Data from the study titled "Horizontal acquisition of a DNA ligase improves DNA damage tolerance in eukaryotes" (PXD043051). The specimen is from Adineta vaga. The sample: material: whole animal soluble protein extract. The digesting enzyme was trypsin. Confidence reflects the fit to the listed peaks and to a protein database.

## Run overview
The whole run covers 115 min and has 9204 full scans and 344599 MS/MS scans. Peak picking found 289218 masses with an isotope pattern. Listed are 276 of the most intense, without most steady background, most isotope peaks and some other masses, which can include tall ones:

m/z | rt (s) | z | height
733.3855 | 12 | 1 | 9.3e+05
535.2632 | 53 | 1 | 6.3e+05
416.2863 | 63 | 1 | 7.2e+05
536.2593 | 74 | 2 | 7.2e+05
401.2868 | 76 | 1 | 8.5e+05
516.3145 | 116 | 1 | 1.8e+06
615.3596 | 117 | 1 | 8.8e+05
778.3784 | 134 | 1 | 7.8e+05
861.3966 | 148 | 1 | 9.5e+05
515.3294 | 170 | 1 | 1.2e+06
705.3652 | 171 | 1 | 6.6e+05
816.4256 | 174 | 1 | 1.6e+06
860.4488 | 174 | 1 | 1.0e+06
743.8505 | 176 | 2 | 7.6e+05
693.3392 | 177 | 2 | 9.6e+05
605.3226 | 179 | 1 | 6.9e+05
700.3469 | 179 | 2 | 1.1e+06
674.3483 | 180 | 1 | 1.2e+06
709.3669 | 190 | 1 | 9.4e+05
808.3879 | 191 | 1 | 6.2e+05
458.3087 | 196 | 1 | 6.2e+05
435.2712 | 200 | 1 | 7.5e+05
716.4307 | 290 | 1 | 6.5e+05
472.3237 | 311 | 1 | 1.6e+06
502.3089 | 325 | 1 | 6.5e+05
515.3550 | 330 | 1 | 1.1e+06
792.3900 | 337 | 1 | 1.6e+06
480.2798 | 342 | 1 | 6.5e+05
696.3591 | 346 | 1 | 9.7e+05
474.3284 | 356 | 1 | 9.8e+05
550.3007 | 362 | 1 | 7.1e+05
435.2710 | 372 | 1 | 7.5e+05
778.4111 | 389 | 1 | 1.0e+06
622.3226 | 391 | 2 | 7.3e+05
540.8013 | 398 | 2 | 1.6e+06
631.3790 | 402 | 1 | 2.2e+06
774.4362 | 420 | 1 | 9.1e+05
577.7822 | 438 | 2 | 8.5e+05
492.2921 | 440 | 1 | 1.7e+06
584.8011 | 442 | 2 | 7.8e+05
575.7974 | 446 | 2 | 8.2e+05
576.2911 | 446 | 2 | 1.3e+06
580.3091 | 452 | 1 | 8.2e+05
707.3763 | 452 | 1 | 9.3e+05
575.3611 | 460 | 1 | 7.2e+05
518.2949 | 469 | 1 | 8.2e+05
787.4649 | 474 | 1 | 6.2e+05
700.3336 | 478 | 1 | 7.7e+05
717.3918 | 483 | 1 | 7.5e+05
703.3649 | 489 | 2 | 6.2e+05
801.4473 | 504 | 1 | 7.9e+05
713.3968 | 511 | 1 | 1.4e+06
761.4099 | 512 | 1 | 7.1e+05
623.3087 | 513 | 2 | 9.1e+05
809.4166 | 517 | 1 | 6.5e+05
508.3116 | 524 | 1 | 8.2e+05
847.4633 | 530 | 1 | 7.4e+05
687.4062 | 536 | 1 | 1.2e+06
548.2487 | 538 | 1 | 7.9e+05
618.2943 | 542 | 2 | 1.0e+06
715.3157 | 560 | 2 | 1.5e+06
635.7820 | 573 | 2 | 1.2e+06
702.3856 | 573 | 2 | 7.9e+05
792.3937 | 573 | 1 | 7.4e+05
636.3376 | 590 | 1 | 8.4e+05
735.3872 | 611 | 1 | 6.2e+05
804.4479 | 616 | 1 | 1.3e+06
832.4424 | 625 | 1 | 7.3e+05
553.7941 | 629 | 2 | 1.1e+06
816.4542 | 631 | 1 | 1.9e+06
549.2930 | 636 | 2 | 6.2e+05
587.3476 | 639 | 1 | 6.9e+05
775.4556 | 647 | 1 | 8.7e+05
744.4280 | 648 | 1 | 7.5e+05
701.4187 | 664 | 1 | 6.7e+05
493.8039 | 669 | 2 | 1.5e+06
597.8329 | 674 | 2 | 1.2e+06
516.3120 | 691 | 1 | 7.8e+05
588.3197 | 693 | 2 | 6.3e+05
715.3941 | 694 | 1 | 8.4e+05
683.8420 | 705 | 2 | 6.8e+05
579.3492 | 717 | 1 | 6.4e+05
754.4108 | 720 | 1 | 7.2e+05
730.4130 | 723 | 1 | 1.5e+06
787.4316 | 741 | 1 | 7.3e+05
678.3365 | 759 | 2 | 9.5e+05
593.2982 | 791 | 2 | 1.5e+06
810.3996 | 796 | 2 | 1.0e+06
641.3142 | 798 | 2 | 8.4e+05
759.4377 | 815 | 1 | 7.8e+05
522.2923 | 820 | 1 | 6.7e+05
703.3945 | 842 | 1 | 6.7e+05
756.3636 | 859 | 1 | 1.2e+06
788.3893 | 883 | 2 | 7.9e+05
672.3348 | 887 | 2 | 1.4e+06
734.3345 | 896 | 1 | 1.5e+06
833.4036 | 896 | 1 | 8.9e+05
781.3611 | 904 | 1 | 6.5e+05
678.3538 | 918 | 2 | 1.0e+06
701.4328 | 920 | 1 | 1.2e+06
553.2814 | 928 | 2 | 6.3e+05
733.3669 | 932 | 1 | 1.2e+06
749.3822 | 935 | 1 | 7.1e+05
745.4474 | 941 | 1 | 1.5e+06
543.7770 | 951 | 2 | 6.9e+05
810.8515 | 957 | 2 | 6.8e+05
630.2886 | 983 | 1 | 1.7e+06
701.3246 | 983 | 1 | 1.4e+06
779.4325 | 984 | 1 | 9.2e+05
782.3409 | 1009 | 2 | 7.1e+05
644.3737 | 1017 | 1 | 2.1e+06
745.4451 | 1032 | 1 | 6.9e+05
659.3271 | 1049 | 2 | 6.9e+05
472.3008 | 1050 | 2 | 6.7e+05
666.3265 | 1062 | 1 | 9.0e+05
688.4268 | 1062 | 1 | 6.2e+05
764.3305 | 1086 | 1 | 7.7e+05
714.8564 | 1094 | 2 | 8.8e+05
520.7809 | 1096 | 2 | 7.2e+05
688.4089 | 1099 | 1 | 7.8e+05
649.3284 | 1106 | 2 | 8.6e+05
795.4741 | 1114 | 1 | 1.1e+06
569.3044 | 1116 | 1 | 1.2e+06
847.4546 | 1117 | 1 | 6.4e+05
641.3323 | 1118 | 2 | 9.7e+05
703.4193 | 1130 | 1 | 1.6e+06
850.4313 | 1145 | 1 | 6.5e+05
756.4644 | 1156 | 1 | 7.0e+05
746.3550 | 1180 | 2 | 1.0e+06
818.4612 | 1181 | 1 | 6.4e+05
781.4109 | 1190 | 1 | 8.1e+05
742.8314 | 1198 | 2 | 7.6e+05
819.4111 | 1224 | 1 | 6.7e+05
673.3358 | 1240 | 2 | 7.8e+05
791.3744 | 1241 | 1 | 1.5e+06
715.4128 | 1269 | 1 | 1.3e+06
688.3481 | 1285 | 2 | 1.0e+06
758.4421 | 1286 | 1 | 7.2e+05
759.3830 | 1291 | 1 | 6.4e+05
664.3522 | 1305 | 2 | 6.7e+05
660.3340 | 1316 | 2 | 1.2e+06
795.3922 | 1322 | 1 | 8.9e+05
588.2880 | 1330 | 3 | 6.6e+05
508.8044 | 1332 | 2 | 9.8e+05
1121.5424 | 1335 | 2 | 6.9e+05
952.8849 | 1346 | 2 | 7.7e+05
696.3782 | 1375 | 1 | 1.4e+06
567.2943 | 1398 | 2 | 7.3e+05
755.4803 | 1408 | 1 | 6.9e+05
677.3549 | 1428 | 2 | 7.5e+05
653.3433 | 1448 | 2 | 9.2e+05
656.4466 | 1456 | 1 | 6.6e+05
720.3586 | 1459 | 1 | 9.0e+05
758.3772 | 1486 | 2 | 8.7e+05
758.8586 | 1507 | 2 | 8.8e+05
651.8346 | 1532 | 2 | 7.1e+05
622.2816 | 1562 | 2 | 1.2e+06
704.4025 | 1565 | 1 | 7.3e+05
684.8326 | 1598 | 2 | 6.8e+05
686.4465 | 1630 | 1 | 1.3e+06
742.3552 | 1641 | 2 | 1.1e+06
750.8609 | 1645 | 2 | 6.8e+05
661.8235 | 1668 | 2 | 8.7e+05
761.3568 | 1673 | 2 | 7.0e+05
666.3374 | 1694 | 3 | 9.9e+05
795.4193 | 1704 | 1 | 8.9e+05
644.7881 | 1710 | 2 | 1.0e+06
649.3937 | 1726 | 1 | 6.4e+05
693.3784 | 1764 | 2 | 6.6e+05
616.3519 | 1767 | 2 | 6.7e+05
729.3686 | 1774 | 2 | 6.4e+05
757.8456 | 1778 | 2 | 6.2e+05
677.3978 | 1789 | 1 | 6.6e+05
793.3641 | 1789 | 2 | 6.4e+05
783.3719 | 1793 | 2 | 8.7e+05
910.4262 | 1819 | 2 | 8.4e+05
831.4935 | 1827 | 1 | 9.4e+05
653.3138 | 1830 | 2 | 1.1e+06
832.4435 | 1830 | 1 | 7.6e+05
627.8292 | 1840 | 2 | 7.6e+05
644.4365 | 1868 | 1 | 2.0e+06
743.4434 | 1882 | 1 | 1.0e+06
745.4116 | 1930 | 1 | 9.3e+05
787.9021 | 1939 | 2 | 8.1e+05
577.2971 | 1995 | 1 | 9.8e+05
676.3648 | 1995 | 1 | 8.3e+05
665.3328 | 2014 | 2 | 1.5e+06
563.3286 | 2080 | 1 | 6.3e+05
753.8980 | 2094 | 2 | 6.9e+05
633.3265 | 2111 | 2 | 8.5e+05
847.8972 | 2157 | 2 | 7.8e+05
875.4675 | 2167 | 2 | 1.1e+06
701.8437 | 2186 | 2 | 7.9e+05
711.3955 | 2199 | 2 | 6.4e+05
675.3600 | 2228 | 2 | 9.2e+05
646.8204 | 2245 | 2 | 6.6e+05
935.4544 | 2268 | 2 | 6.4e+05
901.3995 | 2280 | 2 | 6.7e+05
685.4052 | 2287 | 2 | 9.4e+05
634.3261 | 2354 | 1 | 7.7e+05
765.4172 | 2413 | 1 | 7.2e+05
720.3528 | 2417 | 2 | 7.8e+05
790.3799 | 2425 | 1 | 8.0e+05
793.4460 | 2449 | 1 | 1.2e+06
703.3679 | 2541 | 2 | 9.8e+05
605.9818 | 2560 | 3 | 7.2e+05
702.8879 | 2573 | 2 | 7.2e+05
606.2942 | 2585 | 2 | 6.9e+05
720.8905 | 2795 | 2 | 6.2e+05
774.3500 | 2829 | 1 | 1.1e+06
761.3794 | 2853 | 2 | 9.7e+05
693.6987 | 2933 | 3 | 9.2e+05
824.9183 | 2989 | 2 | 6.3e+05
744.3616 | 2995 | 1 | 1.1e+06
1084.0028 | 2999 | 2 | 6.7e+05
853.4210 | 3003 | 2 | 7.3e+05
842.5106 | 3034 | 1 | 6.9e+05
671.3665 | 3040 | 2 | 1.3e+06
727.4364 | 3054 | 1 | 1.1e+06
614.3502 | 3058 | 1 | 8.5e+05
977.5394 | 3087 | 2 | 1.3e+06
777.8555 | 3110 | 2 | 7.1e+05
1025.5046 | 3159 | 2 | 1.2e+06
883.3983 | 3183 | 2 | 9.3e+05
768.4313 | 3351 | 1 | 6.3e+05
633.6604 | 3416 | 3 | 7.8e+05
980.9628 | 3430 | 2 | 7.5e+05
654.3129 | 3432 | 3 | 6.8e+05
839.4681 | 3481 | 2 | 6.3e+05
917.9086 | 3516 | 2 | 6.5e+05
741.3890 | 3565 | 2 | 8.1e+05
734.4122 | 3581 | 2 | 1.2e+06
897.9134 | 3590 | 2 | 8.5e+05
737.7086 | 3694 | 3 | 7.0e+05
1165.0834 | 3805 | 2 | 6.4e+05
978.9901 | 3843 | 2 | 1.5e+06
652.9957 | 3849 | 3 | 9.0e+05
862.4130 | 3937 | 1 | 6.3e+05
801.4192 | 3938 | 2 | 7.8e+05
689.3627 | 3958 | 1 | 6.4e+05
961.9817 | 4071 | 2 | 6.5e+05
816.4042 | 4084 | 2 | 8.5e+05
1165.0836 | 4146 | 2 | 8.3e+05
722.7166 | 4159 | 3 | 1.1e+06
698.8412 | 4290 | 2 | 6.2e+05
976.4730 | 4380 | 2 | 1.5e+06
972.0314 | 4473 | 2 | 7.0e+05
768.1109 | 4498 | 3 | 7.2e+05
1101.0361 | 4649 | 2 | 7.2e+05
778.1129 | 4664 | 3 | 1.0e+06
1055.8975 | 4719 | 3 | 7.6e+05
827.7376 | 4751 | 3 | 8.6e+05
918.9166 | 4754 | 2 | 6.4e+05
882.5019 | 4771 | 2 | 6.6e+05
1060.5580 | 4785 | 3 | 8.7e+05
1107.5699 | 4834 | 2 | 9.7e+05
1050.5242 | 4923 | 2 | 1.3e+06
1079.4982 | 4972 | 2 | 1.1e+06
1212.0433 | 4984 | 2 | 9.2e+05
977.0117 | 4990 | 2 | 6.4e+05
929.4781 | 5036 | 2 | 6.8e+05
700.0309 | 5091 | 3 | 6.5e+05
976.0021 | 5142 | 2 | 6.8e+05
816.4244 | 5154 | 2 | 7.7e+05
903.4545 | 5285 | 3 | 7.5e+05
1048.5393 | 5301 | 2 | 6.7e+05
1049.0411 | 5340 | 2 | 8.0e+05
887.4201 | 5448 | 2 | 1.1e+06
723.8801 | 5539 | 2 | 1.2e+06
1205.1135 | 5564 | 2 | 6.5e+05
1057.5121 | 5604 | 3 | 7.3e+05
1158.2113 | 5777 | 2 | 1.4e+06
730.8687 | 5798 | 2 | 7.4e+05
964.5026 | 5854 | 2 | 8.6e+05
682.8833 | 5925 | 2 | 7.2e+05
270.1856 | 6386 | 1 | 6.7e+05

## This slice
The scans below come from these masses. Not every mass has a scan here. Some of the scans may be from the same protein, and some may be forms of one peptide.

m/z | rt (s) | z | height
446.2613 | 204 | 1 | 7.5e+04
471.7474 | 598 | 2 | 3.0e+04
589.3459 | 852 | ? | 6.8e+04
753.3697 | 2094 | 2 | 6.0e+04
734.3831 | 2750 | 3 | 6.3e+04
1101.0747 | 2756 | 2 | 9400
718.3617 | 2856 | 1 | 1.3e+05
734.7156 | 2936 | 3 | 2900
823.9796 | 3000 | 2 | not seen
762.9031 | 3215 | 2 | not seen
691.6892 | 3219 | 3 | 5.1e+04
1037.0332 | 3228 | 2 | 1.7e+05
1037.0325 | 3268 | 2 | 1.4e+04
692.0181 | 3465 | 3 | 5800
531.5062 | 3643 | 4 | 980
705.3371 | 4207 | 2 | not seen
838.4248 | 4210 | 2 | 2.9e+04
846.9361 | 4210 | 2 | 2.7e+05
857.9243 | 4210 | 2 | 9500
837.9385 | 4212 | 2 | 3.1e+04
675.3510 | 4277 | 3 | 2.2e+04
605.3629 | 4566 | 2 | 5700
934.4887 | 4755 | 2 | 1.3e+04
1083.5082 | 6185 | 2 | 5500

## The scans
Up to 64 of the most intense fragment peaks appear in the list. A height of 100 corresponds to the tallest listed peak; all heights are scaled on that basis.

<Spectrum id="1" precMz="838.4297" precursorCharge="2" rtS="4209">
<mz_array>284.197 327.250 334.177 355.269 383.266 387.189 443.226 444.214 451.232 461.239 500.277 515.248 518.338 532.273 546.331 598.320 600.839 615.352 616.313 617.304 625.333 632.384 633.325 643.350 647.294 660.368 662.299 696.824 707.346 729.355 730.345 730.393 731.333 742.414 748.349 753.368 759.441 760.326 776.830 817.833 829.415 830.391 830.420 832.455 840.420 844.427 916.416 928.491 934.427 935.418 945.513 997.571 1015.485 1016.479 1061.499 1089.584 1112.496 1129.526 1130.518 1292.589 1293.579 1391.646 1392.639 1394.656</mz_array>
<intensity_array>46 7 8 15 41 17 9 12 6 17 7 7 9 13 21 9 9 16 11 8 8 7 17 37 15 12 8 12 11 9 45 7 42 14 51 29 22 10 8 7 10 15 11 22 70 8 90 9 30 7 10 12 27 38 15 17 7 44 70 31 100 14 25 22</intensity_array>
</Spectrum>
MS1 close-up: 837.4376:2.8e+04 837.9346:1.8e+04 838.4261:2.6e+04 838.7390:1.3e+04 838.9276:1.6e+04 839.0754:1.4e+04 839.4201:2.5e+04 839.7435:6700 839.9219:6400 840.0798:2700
Matched peaks: y4 at 461.239, y5 at 532.273, y6 at 633.325, y7 at 748.349, y8 at 934.427, y10 at 1130.518, y11 at 1293.579, y11^2 at 647.294, y12 at 1392.639, y12^2 at 696.824, y13^2 at 753.368, b3 at 284.197, b4 at 383.266, b5 at 546.331, b6 at 643.350, b7 at 742.414, b8 at 928.491, y3-NH3 at 387.189, y4-H2O at 443.226, y4-NH3 at 444.214, y5-NH3 at 515.248, y7-H2O at 730.345, y7-NH3 at 731.333, y8-H2O at 916.416, y9-H2O at 1015.485, y9-NH3 at 1016.479, y10-H2O at 1112.496, b6-H2O at 625.333, a4 at 355.269, a5 at 518.338, a6 at 615.352, prec-H2O^2 at 829.415
Proposed peptide: GLIVYN[Ammonia-loss]VWDTAGQEK, 0.25
Source protein: GTP-binding nuclear protein (EDS130_LOCUS14815, A0A814GQP9, Adineta ricciae), if the peptide is right

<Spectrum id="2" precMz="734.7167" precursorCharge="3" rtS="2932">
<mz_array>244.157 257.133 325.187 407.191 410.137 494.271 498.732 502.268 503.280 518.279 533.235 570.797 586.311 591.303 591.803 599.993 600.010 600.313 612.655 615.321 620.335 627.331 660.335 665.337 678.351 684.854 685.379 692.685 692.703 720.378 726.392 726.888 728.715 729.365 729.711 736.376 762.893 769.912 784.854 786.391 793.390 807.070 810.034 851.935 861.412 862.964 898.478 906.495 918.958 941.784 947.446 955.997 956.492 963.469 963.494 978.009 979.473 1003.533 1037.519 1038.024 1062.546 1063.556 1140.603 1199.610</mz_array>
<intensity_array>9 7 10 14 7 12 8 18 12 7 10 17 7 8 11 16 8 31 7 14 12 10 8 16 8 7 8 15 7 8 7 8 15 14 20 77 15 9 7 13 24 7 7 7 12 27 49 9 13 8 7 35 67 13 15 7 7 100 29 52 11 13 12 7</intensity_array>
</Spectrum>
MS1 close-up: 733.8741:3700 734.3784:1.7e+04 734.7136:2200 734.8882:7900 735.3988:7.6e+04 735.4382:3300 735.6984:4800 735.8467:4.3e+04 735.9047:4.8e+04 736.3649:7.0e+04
Matched peaks: y5 at 665.337, y6 at 793.390, y7 at 906.495, y8 at 1003.533, y8^2 at 502.268, y9 at 1140.603, y9^2 at 570.797, y10^2 at 620.335, y11^2 at 684.854, y13^2 at 762.893, y15^2 at 862.964, y16^2 at 898.478, y17^2 at 955.997, y18^2 at 1037.519, b3 at 407.191, b6 at 678.351, b9 at 963.469, b10 at 1062.546, b11 at 1199.610, b11^2 at 600.313, b6-H2O at 660.335, b11-H2O^2 at 591.303, b11-NH3^2 at 591.803, prec-H2O^3 at 728.715, y17^2 M+1 at 956.492, y18^2 M+1 at 1038.024, b10 M+1 at 1063.556
Proposed peptide: KYN[Deamidated]ATVGVEVHPLQFQTNR, 0.99
Source protein: GTP-binding nuclear protein (EDS130_LOCUS14815, A0A814GQP9, Adineta ricciae)

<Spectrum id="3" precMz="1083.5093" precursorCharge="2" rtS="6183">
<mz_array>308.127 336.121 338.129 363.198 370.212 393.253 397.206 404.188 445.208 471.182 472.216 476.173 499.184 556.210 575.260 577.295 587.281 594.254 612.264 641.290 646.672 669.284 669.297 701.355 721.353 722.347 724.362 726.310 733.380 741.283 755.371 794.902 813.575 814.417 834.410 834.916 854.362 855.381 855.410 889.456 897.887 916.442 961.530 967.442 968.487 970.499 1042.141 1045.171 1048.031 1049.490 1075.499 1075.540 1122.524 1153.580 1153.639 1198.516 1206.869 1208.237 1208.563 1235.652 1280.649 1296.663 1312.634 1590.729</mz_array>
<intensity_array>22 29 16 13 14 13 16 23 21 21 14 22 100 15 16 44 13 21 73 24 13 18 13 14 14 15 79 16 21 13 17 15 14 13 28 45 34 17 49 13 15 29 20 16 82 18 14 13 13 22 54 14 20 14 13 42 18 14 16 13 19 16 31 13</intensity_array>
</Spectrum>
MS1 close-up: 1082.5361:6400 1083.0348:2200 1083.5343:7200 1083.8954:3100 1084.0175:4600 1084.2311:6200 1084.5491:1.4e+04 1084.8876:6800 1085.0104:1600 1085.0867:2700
Matched peaks: y3 at 363.198, y5 at 577.295, y6 at 724.362, y7 at 855.410, y8 at 968.487, y11 at 1312.634, y15^2 at 834.410, b3 at 336.121, b4 at 499.184, b5 at 612.264, b6 at 669.284, b7 at 726.310, b8 at 854.362, b11 at 1198.516, b5-H2O at 594.254, a3 at 308.127, a6 at 641.290, y15^2 M+1 at 834.916
Proposed peptide: DGYYIGGQC[Carbamidomethyl]AIIMFDVTSR, 0.99
Source protein: GTP-binding nuclear protein (EDS130_LOCUS14815, A0A814GQP9, Adineta ricciae)

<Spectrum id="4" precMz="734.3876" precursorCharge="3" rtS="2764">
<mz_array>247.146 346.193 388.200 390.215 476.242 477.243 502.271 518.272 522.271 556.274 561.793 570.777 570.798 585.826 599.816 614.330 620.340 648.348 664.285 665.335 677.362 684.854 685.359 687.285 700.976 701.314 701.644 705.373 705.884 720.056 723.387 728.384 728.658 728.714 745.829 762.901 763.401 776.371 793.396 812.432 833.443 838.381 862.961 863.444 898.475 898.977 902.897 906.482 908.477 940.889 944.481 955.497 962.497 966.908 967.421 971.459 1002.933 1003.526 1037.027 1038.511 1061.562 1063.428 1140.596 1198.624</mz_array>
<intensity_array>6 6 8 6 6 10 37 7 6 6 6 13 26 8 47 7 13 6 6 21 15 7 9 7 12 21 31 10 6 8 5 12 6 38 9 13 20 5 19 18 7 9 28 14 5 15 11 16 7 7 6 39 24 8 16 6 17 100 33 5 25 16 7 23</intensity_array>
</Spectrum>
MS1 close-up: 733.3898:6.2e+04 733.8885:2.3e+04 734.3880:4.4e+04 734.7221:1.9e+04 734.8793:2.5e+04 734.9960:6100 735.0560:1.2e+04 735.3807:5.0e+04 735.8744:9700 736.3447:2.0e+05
Relative to scan 2, the neutral mass is about 0.99 Da lighter. Recurring here: that scan's y8^2, y9, y9^2, y10^2, y11^2, y13^2, y15^2 and y16^2. Shifted by that mass, divided by the ion's charge: that scan's b6 to 677.362, b9 to 962.497, b10 to 1061.562, b11 to 1198.624, b11^2 to 599.816.
Matched peaks: y3 at 390.215, y4 at 518.272, y5 at 665.335, y6 at 793.396, y7 at 906.482, y8 at 1003.526, y8^2 at 502.271, y9 at 1140.596, y9^2 at 570.798, y10^2 at 620.340, y11^2 at 684.854, y13^2 at 762.901, y14^2 at 812.432, y15^2 at 862.961, y16^2 at 898.475, y17^2 at 955.497, y18^2 at 1037.027, b4 at 477.243, b6 at 677.362, b8 at 833.443, b9 at 962.497, b10 at 1061.562, b11 at 1198.624, b11^2 at 599.816, b12^2 at 648.348, y6-NH3 at 776.371, y9-H2O^2 at 561.793, b3-H2O at 388.200, b9-H2O at 944.481, b10-H2O^2 at 522.271, prec-H2O^3 at 728.384, prec-NH3^3 at 728.714, int PLQFQ at 614.330, y11^2 M+1 at 685.359, y13^2 M+1 at 763.401
Proposed peptide: KYNATVGVEVHPLQFQTNR, 0.99
Source protein: GTP-binding nuclear protein (EDS130_LOCUS14815, A0A814GQP9, Adineta ricciae)

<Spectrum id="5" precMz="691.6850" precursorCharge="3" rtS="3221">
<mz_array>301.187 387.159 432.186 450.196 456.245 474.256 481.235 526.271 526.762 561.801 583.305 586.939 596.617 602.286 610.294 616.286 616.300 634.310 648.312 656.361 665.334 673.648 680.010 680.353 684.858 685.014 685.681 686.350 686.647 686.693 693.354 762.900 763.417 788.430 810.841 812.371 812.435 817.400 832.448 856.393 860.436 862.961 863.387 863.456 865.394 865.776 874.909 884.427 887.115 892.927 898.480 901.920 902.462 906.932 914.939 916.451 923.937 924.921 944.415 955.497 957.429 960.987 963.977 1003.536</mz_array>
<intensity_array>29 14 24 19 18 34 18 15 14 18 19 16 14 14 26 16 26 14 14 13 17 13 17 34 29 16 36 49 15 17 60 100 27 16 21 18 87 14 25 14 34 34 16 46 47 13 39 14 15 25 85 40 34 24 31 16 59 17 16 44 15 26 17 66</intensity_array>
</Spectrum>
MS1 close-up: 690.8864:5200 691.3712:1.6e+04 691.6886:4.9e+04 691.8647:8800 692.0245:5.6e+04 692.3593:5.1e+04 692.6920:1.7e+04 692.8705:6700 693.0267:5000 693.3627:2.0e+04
Relative to scan 4, the neutral mass is about 128.11 Da lighter. The peaks in common include scan 4's y5, y8, y11^2, y13^2, y14^2, y15^2, y16^2 and y17^2.
Matched peaks: y5 at 665.334, y8 at 1003.536, y11^2 at 684.858, y13^2 at 762.900, y14^2 at 812.435, y15^2 at 862.961, y16^2 at 898.480, y17^2 at 955.497, b4 at 450.196, y5-NH3 at 648.312, y9-H2O^2 at 561.801, b4-H2O at 432.186, b9-NH3 at 916.451, b10-H2O^2 at 526.762, b16-NH3^2 at 884.427, prec-H2O^3 at 685.681, y15^2 M+1 at 863.456
Proposed peptide: YNATVGVEVHPLQFQTNR, 0.90
Source protein: GTP-binding nuclear protein (EDS130_LOCUS14815, A0A814GQP9, Adineta ricciae)

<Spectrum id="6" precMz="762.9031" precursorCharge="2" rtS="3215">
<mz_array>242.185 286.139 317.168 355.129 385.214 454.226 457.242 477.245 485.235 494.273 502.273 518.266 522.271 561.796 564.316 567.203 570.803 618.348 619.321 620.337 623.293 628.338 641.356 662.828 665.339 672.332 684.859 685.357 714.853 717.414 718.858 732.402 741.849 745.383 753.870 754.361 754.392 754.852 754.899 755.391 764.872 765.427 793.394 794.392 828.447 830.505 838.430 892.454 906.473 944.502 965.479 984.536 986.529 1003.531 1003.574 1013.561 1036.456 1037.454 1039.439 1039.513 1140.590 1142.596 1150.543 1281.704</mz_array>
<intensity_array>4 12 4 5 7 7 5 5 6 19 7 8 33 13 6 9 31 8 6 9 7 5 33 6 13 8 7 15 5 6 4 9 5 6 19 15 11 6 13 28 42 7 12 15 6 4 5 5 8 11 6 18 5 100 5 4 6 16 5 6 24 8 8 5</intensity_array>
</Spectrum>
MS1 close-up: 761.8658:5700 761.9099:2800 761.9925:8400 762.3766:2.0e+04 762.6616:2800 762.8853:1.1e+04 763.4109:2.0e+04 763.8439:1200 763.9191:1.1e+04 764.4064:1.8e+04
Relative to scan 5, the neutral mass is about 548.24 Da lighter. Recurring here: scan 5's y5, y8 and y11^2.
Matched peaks: y4 at 518.266, y5 at 665.339, y6 at 793.394, y7 at 906.473, y8 at 1003.531, y8^2 at 502.273, y9 at 1140.590, y9^2 at 570.803, y10^2 at 620.337, y11^2 at 684.859, b3 at 286.139, b4 at 385.214, b5 at 522.271, b6 at 619.321, b7 at 732.402, y9-H2O^2 at 561.796, a5 at 494.273, prec-NH3^2 at 754.392, prec-NH3^2 M+1 at 754.899
Proposed peptide: GVEVHPLQFQTNR, 0.99
Source protein: GTP-binding nuclear protein (EDS130_LOCUS14815, A0A814GQP9, Adineta ricciae)

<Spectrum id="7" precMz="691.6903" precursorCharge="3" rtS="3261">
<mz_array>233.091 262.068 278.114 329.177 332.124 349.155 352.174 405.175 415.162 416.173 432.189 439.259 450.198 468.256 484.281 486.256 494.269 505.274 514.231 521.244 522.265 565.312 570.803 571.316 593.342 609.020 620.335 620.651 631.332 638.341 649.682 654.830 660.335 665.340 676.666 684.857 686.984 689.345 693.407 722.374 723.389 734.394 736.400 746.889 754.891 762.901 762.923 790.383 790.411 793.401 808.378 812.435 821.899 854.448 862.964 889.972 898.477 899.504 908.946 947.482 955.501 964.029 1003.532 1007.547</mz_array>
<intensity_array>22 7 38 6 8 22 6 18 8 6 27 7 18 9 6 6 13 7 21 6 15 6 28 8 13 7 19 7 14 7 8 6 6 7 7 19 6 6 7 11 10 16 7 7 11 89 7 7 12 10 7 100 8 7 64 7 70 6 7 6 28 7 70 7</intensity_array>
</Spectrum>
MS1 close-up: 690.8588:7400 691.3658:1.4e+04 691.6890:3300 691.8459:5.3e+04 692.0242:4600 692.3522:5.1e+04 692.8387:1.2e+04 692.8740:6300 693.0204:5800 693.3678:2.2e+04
The same precursor as scan 5. Recurring here: that scan's y5, y8, y11^2, y13^2, y14^2, y15^2, y16^2 and y17^2.
Matched peaks: y5 at 665.340, y6 at 793.401, y8 at 1003.532, y9^2 at 570.803, y10^2 at 620.335, y11^2 at 684.857, y12^2 at 734.394, y13^2 at 762.901, y14^2 at 812.435, y15^2 at 862.964, y16^2 at 898.477, y17^2 at 955.501, b2 at 278.114, b3 at 349.155, b4 at 450.198, y15-NH3^2 at 854.448, y16-NH3^2 at 889.972, b3-NH3 at 332.124, b4-H2O at 432.189
Proposed peptide: YNATVGVEVHPLQFQTNR, 0.99
Source protein: GTP-binding nuclear protein (EDS130_LOCUS14815, A0A814GQP9, Adineta ricciae)

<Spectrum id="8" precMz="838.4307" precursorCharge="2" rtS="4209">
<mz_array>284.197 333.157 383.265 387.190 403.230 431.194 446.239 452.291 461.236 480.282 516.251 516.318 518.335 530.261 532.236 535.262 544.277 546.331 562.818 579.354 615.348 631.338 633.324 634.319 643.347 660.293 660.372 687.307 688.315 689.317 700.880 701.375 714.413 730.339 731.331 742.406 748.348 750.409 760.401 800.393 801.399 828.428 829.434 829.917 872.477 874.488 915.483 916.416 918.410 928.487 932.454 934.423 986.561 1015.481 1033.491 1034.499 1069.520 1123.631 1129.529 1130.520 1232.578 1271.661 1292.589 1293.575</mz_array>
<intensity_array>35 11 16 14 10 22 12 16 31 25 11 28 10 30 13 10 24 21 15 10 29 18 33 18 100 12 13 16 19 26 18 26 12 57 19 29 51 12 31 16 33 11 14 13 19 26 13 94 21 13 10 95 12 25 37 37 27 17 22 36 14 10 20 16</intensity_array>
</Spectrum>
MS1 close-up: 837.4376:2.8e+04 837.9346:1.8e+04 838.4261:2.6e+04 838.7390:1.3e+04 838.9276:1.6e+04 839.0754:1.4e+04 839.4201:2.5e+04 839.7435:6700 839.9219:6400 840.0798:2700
Matched peaks: y4 at 461.236, y6 at 633.324, y7 at 748.348, y8 at 934.423, y9 at 1033.491, y10 at 1130.520, y11 at 1293.575, b3 at 284.197, b4 at 383.265, b5 at 546.331, b6 at 643.347, b7 at 742.406, b8 at 928.487, y3-NH3 at 387.190, y7-H2O at 730.339, y7-NH3 at 731.331, y8-H2O at 916.416, y9-H2O at 1015.481, y12-NH3^2 at 688.315, y14-NH3^2 at 801.399, a5 at 518.335, a6 at 615.348, prec-NH3^2 at 829.917, y9 M+1 at 1034.499
Proposed peptide: GLIVYN[Ammonia-loss]VWDTAGQEK, 0.40
Source protein: GTP-binding nuclear protein (EDS130_LOCUS14815, A0A814GQP9, Adineta ricciae), if the peptide is right

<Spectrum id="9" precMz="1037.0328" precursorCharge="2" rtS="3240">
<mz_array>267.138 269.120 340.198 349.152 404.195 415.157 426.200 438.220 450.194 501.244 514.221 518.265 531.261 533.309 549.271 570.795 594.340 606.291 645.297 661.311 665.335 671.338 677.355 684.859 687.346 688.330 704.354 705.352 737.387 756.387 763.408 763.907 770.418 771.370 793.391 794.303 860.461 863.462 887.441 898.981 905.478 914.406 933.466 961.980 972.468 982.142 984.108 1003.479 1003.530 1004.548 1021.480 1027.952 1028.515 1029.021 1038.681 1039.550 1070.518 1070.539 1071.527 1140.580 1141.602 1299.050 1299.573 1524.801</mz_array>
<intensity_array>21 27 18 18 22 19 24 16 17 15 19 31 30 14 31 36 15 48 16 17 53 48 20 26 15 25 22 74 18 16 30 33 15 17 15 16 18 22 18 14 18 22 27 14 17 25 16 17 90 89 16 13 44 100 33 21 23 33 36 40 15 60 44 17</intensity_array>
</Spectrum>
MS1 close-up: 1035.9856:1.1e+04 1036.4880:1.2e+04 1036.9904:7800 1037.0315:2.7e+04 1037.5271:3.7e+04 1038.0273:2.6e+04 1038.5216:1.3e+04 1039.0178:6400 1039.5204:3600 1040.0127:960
Same neutral mass as scan 7, in a different charge state and at about the same time. Shared peaks include that scan's b3, b4, y5, y6, y8, y9^2 and y11^2.
Matched peaks: y4 at 518.265, y5 at 665.335, y6 at 793.391, y8 at 1003.530, y9 at 1140.580, y9^2 at 570.795, y11^2 at 684.859, y13 at 1524.801, b3 at 349.152, b4 at 450.194, b5 at 549.271, b6 at 606.291, b7 at 705.352, b9 at 933.466, b10 at 1070.518, y4-NH3 at 501.244, b5-H2O at 531.261, b7-H2O at 687.346, b7-NH3 at 688.330, prec-NH3^2 at 1028.515, int QFQ at 404.195, prec-NH3^2 M+1 at 1029.021
Proposed peptide: YNATVGVEVHPLQFQTNR, 0.99
Source protein: GTP-binding nuclear protein (EDS130_LOCUS14815, A0A814GQP9, Adineta ricciae)

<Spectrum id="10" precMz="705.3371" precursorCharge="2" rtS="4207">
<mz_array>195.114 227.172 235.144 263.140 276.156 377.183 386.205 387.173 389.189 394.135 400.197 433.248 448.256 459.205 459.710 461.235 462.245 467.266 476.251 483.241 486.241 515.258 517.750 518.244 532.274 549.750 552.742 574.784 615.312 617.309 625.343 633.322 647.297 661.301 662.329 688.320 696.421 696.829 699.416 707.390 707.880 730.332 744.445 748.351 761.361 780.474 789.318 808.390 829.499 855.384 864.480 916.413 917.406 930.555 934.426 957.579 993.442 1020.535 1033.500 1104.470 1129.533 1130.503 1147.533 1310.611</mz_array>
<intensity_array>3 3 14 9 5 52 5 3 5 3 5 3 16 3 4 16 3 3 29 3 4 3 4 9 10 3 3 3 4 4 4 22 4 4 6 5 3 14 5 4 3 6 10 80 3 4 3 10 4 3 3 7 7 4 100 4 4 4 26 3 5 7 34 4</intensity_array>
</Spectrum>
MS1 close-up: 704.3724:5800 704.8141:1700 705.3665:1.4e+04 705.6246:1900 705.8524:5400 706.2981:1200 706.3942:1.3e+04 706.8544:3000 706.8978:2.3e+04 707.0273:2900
Matched peaks: y2 at 276.156, y4 at 461.235, y5 at 532.274, y6 at 633.322, y7 at 748.351, y8 at 934.426, y9 at 1033.500, y10 at 1147.533, y11 at 1310.611, b2 at 263.140, b3 at 377.183, b4 at 476.251, b5 at 662.329, y3-H2O at 386.205, y6-H2O at 615.312, y7-H2O at 730.332, y8-H2O at 916.413, y8-NH3 at 917.406, y8-NH3^2 at 459.205, y10-H2O at 1129.533, y10-NH3 at 1130.503, y11-NH3^2 at 647.297, a2 at 235.144, a4 at 448.256, prec-NH3^2 at 696.829, int NVW at 400.197, y8-NH3^2 M+1 at 459.710
Proposed peptide: VYNVWDTAGQEK, 0.99
Source protein: GTP-binding nuclear protein (EDS130_LOCUS14815, A0A814GQP9, Adineta ricciae)

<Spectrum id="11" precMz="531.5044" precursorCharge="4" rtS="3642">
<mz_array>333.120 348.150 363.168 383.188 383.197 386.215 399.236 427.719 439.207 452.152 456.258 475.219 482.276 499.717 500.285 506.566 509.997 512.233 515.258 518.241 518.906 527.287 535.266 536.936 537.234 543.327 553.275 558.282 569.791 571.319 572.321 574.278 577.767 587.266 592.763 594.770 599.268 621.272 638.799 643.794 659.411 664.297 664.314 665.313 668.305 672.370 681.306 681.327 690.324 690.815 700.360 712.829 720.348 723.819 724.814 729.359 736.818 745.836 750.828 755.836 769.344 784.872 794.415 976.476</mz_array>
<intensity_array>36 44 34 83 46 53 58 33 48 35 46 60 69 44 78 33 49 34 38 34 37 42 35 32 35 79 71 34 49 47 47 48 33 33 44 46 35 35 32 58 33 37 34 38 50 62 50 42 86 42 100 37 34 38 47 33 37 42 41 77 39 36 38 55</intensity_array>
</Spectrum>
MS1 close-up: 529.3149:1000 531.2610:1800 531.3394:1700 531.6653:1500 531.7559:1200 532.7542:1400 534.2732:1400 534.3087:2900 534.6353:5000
Matched peaks: no assignments
Proposed peptide: unassigned

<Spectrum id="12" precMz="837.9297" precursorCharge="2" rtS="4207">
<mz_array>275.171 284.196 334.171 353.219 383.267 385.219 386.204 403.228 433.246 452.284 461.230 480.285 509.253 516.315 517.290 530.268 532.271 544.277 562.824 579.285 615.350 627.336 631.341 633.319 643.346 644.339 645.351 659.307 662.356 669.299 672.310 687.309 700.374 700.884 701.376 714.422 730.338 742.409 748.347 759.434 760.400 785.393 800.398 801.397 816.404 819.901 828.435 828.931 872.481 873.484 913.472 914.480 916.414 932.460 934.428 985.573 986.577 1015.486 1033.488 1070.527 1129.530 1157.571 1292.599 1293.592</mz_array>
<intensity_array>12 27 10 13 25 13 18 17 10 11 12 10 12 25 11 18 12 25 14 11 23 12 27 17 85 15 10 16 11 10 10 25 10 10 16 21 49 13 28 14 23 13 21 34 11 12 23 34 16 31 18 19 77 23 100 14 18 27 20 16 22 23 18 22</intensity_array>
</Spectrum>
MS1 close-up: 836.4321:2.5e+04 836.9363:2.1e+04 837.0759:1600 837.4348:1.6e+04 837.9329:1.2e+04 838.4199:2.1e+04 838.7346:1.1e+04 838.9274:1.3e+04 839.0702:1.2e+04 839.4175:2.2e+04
Matched peaks: no assignments
Proposed peptide: unassigned

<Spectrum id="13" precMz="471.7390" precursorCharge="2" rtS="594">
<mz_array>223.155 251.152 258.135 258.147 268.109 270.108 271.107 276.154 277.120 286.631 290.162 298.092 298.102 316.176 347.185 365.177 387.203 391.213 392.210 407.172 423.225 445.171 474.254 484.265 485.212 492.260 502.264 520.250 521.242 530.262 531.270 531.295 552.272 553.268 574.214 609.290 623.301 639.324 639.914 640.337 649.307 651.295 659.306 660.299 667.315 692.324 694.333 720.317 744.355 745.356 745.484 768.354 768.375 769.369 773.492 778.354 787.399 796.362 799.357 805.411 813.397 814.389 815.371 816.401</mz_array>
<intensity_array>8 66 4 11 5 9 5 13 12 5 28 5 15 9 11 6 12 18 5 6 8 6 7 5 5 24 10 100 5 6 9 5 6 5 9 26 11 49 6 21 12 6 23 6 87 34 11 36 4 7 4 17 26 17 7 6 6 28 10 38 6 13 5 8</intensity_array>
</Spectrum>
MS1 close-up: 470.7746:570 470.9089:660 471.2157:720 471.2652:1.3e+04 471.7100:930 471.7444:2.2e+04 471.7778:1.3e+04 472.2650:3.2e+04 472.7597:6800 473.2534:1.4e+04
Matched peaks: y2 at 276.154, y3 at 423.225, y4 at 552.272, y5 at 609.290, y6 at 692.324, y7 at 805.411, b2 at 251.152, b4 at 391.213, b5 at 520.250, b6 at 667.315, b7 at 796.362, y2-H2O at 258.147, y7-H2O at 787.399, b3-H2O at 316.176, b6-H2O at 649.307, b7-H2O at 778.354, a2 at 223.155, a5 at 492.260, a6 at 639.324, a7 at 768.375, int T[Dehydrated]GE at 270.108, int EF at 277.120
Proposed peptide: HLT[Dehydrated]GEFEK, 0.90
Source protein: GTP-binding nuclear protein (EDS130_LOCUS14815, A0A814GQP9, Adineta ricciae)

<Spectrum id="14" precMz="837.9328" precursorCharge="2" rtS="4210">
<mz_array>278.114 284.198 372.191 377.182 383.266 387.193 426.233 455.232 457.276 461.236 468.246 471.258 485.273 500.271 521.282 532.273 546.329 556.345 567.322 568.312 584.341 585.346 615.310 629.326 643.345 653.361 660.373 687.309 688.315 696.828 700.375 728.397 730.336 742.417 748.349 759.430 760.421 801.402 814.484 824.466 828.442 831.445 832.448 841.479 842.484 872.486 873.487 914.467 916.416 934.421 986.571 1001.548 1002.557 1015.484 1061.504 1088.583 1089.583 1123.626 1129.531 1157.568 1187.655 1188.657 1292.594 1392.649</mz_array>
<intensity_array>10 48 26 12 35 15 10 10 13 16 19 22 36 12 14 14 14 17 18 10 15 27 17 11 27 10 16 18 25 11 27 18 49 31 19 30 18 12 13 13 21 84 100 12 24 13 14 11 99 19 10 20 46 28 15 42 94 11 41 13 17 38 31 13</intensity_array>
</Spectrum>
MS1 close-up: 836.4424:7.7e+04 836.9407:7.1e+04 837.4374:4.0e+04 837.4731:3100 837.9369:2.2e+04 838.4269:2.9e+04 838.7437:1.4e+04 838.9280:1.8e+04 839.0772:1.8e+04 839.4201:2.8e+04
Matched peaks: no assignments
Proposed peptide: no reliable match

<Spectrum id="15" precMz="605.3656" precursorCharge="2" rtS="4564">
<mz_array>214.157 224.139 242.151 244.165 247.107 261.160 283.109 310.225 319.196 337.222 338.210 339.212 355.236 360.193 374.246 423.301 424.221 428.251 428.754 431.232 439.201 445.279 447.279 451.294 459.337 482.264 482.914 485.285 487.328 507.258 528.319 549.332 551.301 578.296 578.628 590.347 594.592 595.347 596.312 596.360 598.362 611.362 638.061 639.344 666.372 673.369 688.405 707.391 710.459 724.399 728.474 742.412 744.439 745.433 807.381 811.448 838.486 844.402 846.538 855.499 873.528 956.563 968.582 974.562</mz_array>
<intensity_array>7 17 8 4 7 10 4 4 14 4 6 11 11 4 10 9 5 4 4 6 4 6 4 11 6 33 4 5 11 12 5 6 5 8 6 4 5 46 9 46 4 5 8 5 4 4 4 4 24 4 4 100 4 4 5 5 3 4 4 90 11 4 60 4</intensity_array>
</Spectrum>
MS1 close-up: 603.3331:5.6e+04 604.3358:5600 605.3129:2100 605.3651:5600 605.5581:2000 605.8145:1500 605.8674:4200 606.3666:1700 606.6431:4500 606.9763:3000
Matched peaks: no assignments
Proposed peptide: unknown

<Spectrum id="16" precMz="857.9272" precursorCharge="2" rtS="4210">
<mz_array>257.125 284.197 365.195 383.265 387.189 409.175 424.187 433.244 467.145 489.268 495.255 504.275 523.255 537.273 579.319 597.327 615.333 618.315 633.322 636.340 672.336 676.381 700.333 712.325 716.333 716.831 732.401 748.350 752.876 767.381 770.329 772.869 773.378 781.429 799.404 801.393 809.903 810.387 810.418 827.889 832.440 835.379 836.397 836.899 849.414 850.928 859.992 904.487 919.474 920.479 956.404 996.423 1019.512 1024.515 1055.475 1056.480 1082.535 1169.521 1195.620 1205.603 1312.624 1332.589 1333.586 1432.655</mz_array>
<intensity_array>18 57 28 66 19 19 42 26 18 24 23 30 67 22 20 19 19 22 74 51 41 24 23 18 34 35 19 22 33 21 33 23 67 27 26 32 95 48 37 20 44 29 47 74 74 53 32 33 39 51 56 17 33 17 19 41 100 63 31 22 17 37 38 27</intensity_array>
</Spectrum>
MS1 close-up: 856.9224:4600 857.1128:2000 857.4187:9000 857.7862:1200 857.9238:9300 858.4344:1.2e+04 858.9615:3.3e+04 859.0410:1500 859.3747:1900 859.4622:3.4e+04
Matched peaks: y6 at 633.322, y7 at 770.329, y8 at 956.404, y9 at 1055.475, y10 at 1169.521, y11 at 1332.589, y12^2 at 716.333, y13^2 at 772.869, b3 at 284.197, b4 at 383.265, b9 at 1082.535, y3-NH3 at 387.189, prec-NH3^2 at 849.414, int AGQ at 257.125, y12^2 M+1 at 716.831, y11 M+1 at 1333.586
Proposed peptide: GLIVYNVWDTAGQEK, carrying a sodium ion in place of a proton (+21.982 Da) at an undetermined site, 0.90
Source protein: GTP-binding nuclear protein (EDS130_LOCUS14815, A0A814GQP9, Adineta ricciae)

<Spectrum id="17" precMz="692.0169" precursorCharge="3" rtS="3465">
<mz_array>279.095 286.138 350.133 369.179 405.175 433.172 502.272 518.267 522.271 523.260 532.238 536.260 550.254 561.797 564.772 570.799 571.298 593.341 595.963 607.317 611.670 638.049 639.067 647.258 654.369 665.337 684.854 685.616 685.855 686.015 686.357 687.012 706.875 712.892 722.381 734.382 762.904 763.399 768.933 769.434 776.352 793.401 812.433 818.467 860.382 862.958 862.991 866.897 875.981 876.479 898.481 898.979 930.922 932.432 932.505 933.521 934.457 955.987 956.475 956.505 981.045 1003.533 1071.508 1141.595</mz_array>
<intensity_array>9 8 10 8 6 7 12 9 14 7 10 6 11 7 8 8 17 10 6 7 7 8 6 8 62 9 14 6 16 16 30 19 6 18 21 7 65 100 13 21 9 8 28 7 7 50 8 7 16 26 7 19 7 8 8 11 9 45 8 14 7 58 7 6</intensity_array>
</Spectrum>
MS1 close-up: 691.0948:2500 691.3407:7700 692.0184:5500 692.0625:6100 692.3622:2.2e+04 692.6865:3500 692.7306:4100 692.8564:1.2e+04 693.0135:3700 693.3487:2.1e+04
Against scan 9, the neutral mass is about 0.98 Da heavier. Recurring here: that scan's y4, y5, y6, y8, y9^2 and y11^2. Shifted by that mass: that scan's b3 to 350.133, b5 to 550.254, b9 to 934.457, b10 to 1071.508.
Matched peaks: y4 at 518.267, y5 at 665.337, y6 at 793.401, y8 at 1003.533, y8^2 at 502.272, y9^2 at 570.799, y11^2 at 684.854, y12^2 at 734.382, y13^2 at 762.904, y14^2 at 812.433, y15^2 at 862.958, y16^2 at 898.481, y17^2 at 955.987, b2 at 279.095, b3 at 350.133, b5 at 550.254, b9 at 934.457, b10 at 1071.508, b10^2 at 536.260, y9-H2O^2 at 561.797, b4-H2O at 433.172, b5-H2O at 532.238, prec-H2O^3 at 686.015, int GVE at 286.138, y13^2 M+1 at 763.399
Proposed peptide: YN[Deamidated]ATVGVEVHPLQFQTNR, 0.98
Source protein: GTP-binding nuclear protein (EDS130_LOCUS14815, A0A814GQP9, Adineta ricciae)

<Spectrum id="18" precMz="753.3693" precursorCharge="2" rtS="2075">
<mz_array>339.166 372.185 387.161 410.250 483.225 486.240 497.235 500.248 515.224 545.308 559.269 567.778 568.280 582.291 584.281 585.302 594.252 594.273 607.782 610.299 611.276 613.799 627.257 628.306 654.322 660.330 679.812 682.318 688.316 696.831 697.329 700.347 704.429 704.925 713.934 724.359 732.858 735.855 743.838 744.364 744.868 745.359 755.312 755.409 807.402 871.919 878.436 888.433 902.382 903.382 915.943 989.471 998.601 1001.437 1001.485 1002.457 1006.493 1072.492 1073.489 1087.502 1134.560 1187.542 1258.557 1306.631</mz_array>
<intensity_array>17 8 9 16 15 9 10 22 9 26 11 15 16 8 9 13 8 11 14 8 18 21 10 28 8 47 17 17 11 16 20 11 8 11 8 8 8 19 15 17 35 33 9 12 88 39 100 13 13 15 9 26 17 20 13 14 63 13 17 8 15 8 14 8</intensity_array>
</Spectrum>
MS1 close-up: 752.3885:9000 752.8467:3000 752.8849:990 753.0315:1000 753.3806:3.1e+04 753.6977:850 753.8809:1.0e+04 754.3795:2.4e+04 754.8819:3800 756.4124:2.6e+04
Matched peaks: y4 at 545.308, y5 at 660.330, y6 at 807.402, y7 at 878.436, y8 at 1006.493, y9 at 1134.560, y9^2 at 567.778, y12^2 at 696.831, b4 at 372.185, b5 at 500.248, b6 at 628.306, y8-NH3 at 989.471, y9-NH3^2 at 559.269, y12-NH3^2 at 688.316, b5-NH3 at 483.225, b6-H2O at 610.299, b6-NH3 at 611.276, b7-NH3 at 682.318, prec-H2O^2 at 744.364, prec-NH3^2 at 744.868, int SGNQ at 387.161, y9^2 M+1 at 568.280, y12^2 M+1 at 697.329
Proposed peptide: LSGNQQAFDEQLR, 0.99
Source protein: Uncharacterized protein (EDS130_LOCUS26295, A0A814XLX5, Adineta ricciae)

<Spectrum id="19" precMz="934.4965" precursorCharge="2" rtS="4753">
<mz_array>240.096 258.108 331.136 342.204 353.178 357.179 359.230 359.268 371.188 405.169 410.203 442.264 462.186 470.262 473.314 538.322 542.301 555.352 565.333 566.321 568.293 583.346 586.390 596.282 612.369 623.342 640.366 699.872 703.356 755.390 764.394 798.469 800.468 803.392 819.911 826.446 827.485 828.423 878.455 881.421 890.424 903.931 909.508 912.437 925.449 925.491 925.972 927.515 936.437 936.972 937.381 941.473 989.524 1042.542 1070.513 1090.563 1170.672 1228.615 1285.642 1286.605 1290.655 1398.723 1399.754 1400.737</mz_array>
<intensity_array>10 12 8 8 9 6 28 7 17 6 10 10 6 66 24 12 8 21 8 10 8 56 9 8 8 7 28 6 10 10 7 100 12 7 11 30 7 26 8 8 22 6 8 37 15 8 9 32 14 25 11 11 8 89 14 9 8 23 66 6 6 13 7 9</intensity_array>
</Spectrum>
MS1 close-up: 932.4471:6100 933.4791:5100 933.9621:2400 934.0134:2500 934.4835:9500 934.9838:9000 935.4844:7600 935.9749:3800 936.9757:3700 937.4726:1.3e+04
Matched peaks: y3 at 359.268, y4 at 473.314, y5 at 586.390, y7 at 798.469, y8 at 927.515, y9 at 1042.542, y10 at 1228.615, y11 at 1285.642, y12 at 1398.723, y12^2 at 699.872, y14^2 at 828.423, b3 at 342.204, b4 at 470.262, b5 at 583.346, b6 at 640.366, b7 at 826.446, b8 at 941.473, b9 at 1070.513, y8-H2O at 909.508, y13-NH3^2 at 755.390, y14-NH3^2 at 819.911, b5-H2O at 565.333, b5-NH3 at 566.321, b6-NH3 at 623.342, a4 at 442.264, a5 at 555.352, a6 at 612.369, prec-H2O^2 at 925.491, prec-NH3^2 at 925.972, int EQ at 258.108, int VEQ at 357.179
Proposed peptide: LVEQLGWDEPDINVLK, 0.99
Source protein: GW182 middle domain-containing protein (IZO911_LOCUS21823, A0A814MEC0, Adineta steineri)

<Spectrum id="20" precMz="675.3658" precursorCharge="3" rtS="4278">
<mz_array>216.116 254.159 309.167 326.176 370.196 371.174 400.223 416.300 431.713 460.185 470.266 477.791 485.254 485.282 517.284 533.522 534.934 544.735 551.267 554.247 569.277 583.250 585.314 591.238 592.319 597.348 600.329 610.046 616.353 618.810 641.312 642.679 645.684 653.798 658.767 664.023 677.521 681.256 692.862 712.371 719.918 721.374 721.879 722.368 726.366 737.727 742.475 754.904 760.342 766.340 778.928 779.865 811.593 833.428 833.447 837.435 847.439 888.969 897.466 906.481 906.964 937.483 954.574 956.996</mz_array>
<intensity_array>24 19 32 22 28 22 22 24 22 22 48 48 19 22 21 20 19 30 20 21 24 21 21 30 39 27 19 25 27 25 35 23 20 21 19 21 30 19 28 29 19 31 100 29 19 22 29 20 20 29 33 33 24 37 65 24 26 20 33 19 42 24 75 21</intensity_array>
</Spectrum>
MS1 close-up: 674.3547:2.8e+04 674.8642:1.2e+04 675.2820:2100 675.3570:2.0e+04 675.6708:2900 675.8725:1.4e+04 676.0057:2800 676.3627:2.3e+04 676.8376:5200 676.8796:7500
Compared with scan 19, this peptide measures about 156.10 Da heavier. Shared peaks include that scan's b4. Shifted by that mass, divided by the ion's charge: scan 19's y7 to 954.574 (y8 here), y14^2 to 906.481 (y15^2 here).
Matched peaks: y3 at 416.300, y8 at 954.574, y8^2 at 477.791, y11^2 at 692.862, y12^2 at 721.374, y15^2 at 906.481, b4 at 470.266, y12-H2O^2 at 712.371, y14-NH3^2 at 833.428, y15-H2O^2 at 897.466, int QLGW at 485.254
Proposed peptide: LVEQLGWDEPDINVLKR, 0.90
Source protein: GW182 middle domain-containing protein (IZO911_LOCUS21823, A0A814MEC0, Adineta steineri)

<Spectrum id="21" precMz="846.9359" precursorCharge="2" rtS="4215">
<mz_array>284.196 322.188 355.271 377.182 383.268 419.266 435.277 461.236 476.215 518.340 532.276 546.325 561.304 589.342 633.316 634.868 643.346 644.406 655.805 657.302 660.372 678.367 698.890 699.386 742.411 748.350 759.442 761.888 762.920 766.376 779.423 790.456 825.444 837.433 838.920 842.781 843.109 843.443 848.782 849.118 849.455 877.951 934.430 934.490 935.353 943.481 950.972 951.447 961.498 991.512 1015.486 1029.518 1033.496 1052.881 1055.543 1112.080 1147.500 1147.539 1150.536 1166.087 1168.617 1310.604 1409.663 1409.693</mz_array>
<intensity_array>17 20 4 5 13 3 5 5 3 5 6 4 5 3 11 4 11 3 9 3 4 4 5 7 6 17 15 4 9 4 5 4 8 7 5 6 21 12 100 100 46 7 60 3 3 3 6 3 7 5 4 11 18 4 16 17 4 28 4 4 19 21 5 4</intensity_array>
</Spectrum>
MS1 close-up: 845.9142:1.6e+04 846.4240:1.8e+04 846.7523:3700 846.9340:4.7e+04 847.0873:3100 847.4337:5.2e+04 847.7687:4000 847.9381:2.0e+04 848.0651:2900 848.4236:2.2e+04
Relative to scan 16, the neutral mass is about 21.98 Da lighter. The peaks in common include scan 16's b3, b4 and y6. Shifted by that mass: that scan's y7 to 748.350, y8 to 934.430, y9 to 1033.496, y10 to 1147.539, y11 to 1310.604.
Matched peaks: y4 at 461.236, y5 at 532.276, y6 at 633.316, y7 at 748.350, y8 at 934.430, y9 at 1033.496, y10 at 1147.539, y11 at 1310.604, y11^2 at 655.805, y12 at 1409.663, y13^2 at 761.888, b3 at 284.196, b4 at 383.268, b5 at 546.325, b6 at 660.372, b7 at 759.442, y9-H2O at 1015.486, b6-NH3 at 643.346, b7-NH3 at 742.411, a4 at 355.271, int VYN at 377.182
Proposed peptide: GLIVYNVWDTAGQEK, 0.99
Source protein: GTP-binding nuclear protein (EDS130_LOCUS14815, A0A814GQP9, Adineta ricciae)

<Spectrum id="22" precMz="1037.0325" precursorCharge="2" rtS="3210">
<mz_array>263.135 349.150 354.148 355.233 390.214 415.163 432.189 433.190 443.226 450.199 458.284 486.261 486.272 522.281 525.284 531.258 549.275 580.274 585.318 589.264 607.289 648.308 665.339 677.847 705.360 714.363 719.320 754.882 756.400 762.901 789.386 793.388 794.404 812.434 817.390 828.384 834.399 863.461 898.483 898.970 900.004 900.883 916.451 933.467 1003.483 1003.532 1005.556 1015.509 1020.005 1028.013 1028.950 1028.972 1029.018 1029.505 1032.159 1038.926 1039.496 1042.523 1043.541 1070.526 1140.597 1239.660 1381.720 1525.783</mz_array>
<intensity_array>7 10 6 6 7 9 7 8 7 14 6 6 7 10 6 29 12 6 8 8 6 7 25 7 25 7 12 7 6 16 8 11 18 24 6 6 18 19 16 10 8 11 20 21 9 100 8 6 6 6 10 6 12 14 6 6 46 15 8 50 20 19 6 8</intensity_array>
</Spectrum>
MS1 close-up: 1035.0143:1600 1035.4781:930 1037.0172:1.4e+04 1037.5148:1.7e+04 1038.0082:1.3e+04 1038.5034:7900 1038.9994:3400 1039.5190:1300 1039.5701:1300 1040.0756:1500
Same precursor as scan 9 and at about the same time. The peaks in common include scan 9's b5, b7, b9, b10, y5, y6, y8 and y9.
Matched peaks: y3 at 390.214, y5 at 665.339, y6 at 793.388, y8 at 1003.532, y9 at 1140.597, y10 at 1239.660, y13^2 at 762.901, y14^2 at 812.434, y16^2 at 898.483, b3 at 349.150, b4 at 450.199, b5 at 549.275, b7 at 705.360, b8 at 834.399, b9 at 933.467, b10 at 1070.526, y5-NH3 at 648.308, b4-H2O at 432.189, b5-H2O at 531.258, b6-NH3 at 589.264, b9-NH3 at 916.451, prec-H2O^2 at 1028.013, int PLQF at 486.272
Proposed peptide: YNATVGVEVHPLQFQTNR, 0.99
Source protein: GTP-binding nuclear protein (EDS130_LOCUS14815, A0A814GQP9, Adineta ricciae)

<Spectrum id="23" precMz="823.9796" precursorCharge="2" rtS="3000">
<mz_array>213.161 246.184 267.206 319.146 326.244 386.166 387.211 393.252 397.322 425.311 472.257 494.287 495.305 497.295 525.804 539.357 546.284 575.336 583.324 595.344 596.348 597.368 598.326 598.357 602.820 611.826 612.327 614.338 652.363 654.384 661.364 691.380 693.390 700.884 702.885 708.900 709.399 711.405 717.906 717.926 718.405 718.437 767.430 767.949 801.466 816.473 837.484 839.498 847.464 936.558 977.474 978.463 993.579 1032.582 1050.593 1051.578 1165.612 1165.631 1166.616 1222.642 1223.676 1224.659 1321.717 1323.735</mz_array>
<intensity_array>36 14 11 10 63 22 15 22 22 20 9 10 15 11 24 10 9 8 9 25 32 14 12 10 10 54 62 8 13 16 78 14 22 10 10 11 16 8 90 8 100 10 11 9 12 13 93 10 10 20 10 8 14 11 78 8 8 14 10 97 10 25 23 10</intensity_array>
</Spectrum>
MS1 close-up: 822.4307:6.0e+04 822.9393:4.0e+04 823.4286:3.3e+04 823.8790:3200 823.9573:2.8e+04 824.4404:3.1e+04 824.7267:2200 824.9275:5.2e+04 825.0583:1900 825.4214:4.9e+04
Matched peaks: y2 at 246.184, y3 at 393.252, y5 at 595.344, y7 at 837.484, y8 at 936.558, y9 at 993.579, y9^2 at 497.295, y10 at 1050.593, y10^2 at 525.804, y11 at 1165.612, y11^2 at 583.324, y12 at 1222.642, y12^2 at 611.826, y13 at 1321.717, y13^2 at 661.364, y14^2 at 717.906, y15^2 at 767.430, b2 at 213.161, b3 at 326.244, b4 at 425.311, b6 at 597.368, b7 at 654.384, b8 at 711.405, y10-H2O at 1032.582, y12-H2O^2 at 602.820, y13-H2O^2 at 652.363, y14-H2O^2 at 708.900, y14-NH3^2 at 709.399, b8-H2O at 693.390, a4 at 397.322, y12^2 M+1 at 612.327, y14^2 M+1 at 718.405, y11 M+1 at 1166.616
Proposed peptide: LVLVGDGGVGK[Carbamidomethyl]TTFVK, 0.70
Source protein: GTP-binding nuclear protein (EDS130_LOCUS14815, A0A814GQP9, Adineta ricciae), if the peptide is right

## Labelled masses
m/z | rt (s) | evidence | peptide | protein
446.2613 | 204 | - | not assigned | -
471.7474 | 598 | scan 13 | HLT[Dehydrated]GEFEK | GTP-binding nuclear protein (A0A814GQP9)
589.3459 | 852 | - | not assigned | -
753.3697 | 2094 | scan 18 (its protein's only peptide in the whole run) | LSGNQQAFDEQLR | Uncharacterized protein (A0A814XLX5) (rests on one peptide)
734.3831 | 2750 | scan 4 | KYNATVGVEVHPLQFQTNR | GTP-binding nuclear protein (A0A814GQP9)
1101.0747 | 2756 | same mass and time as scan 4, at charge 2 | KYNATVGVEVHPLQFQTNR | GTP-binding nuclear protein (A0A814GQP9)
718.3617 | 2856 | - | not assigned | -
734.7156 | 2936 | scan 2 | KYN[Deamidated]ATVGVEVHPLQFQTNR | GTP-binding nuclear protein (A0A814GQP9)
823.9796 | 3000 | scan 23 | LVLVGDGGVGK[Carbamidomethyl]TTFVK (uncertain) | GTP-binding nuclear protein (A0A814GQP9), if the peptide is right
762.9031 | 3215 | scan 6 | GVEVHPLQFQTNR | GTP-binding nuclear protein (A0A814GQP9)
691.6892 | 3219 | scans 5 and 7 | YNATVGVEVHPLQFQTNR | GTP-binding nuclear protein (A0A814GQP9)
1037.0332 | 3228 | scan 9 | YNATVGVEVHPLQFQTNR | GTP-binding nuclear protein (A0A814GQP9)
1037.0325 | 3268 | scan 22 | YNATVGVEVHPLQFQTNR | GTP-binding nuclear protein (A0A814GQP9)
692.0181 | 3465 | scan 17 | YN[Deamidated]ATVGVEVHPLQFQTNR | GTP-binding nuclear protein (A0A814GQP9)
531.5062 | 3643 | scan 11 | not assigned | -
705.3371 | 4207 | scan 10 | VYNVWDTAGQEK | GTP-binding nuclear protein (A0A814GQP9)
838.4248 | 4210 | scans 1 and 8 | GLIVYN[Ammonia-loss]VWDTAGQEK (only a guess) | GTP-binding nuclear protein (A0A814GQP9), if the peptide is right
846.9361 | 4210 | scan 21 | GLIVYNVWDTAGQEK | GTP-binding nuclear protein (A0A814GQP9)
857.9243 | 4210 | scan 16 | GLIVYNVWDTAGQEK and a sodium ion in place of a proton (+21.982 Da), position not fixed by the fragments | GTP-binding nuclear protein (A0A814GQP9)
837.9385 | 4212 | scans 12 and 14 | not assigned | -
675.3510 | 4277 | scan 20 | LVEQLGWDEPDINVLKR | GW182 middle domain-containing protein (A0A814MEC0)
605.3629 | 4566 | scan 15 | not assigned | -
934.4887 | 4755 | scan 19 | LVEQLGWDEPDINVLK | GW182 middle domain-containing protein (A0A814MEC0)
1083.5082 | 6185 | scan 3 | DGYYIGGQC[Carbamidomethyl]AIIMFDVTSR | GTP-binding nuclear protein (A0A814GQP9)

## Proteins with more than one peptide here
- Scans 2, 3, 4, 5, 6, 7, 9, 10, 13, 16, 17, 21 and 22: 7 peptides of GTP-binding nuclear protein (EDS130_LOCUS14815, A0A814GQP9, Adineta ricciae). These scans cover residues 27-68 and 74-92 of its 213 residues. Scans 1, 8 and 23 may belong here too.
- Scans 19 and 20: 2 peptides of GW182 middle domain-containing protein (IZO911_LOCUS21823, A0A814MEC0, Adineta steineri). These scans cover residues 327-343 of its 1089 residues.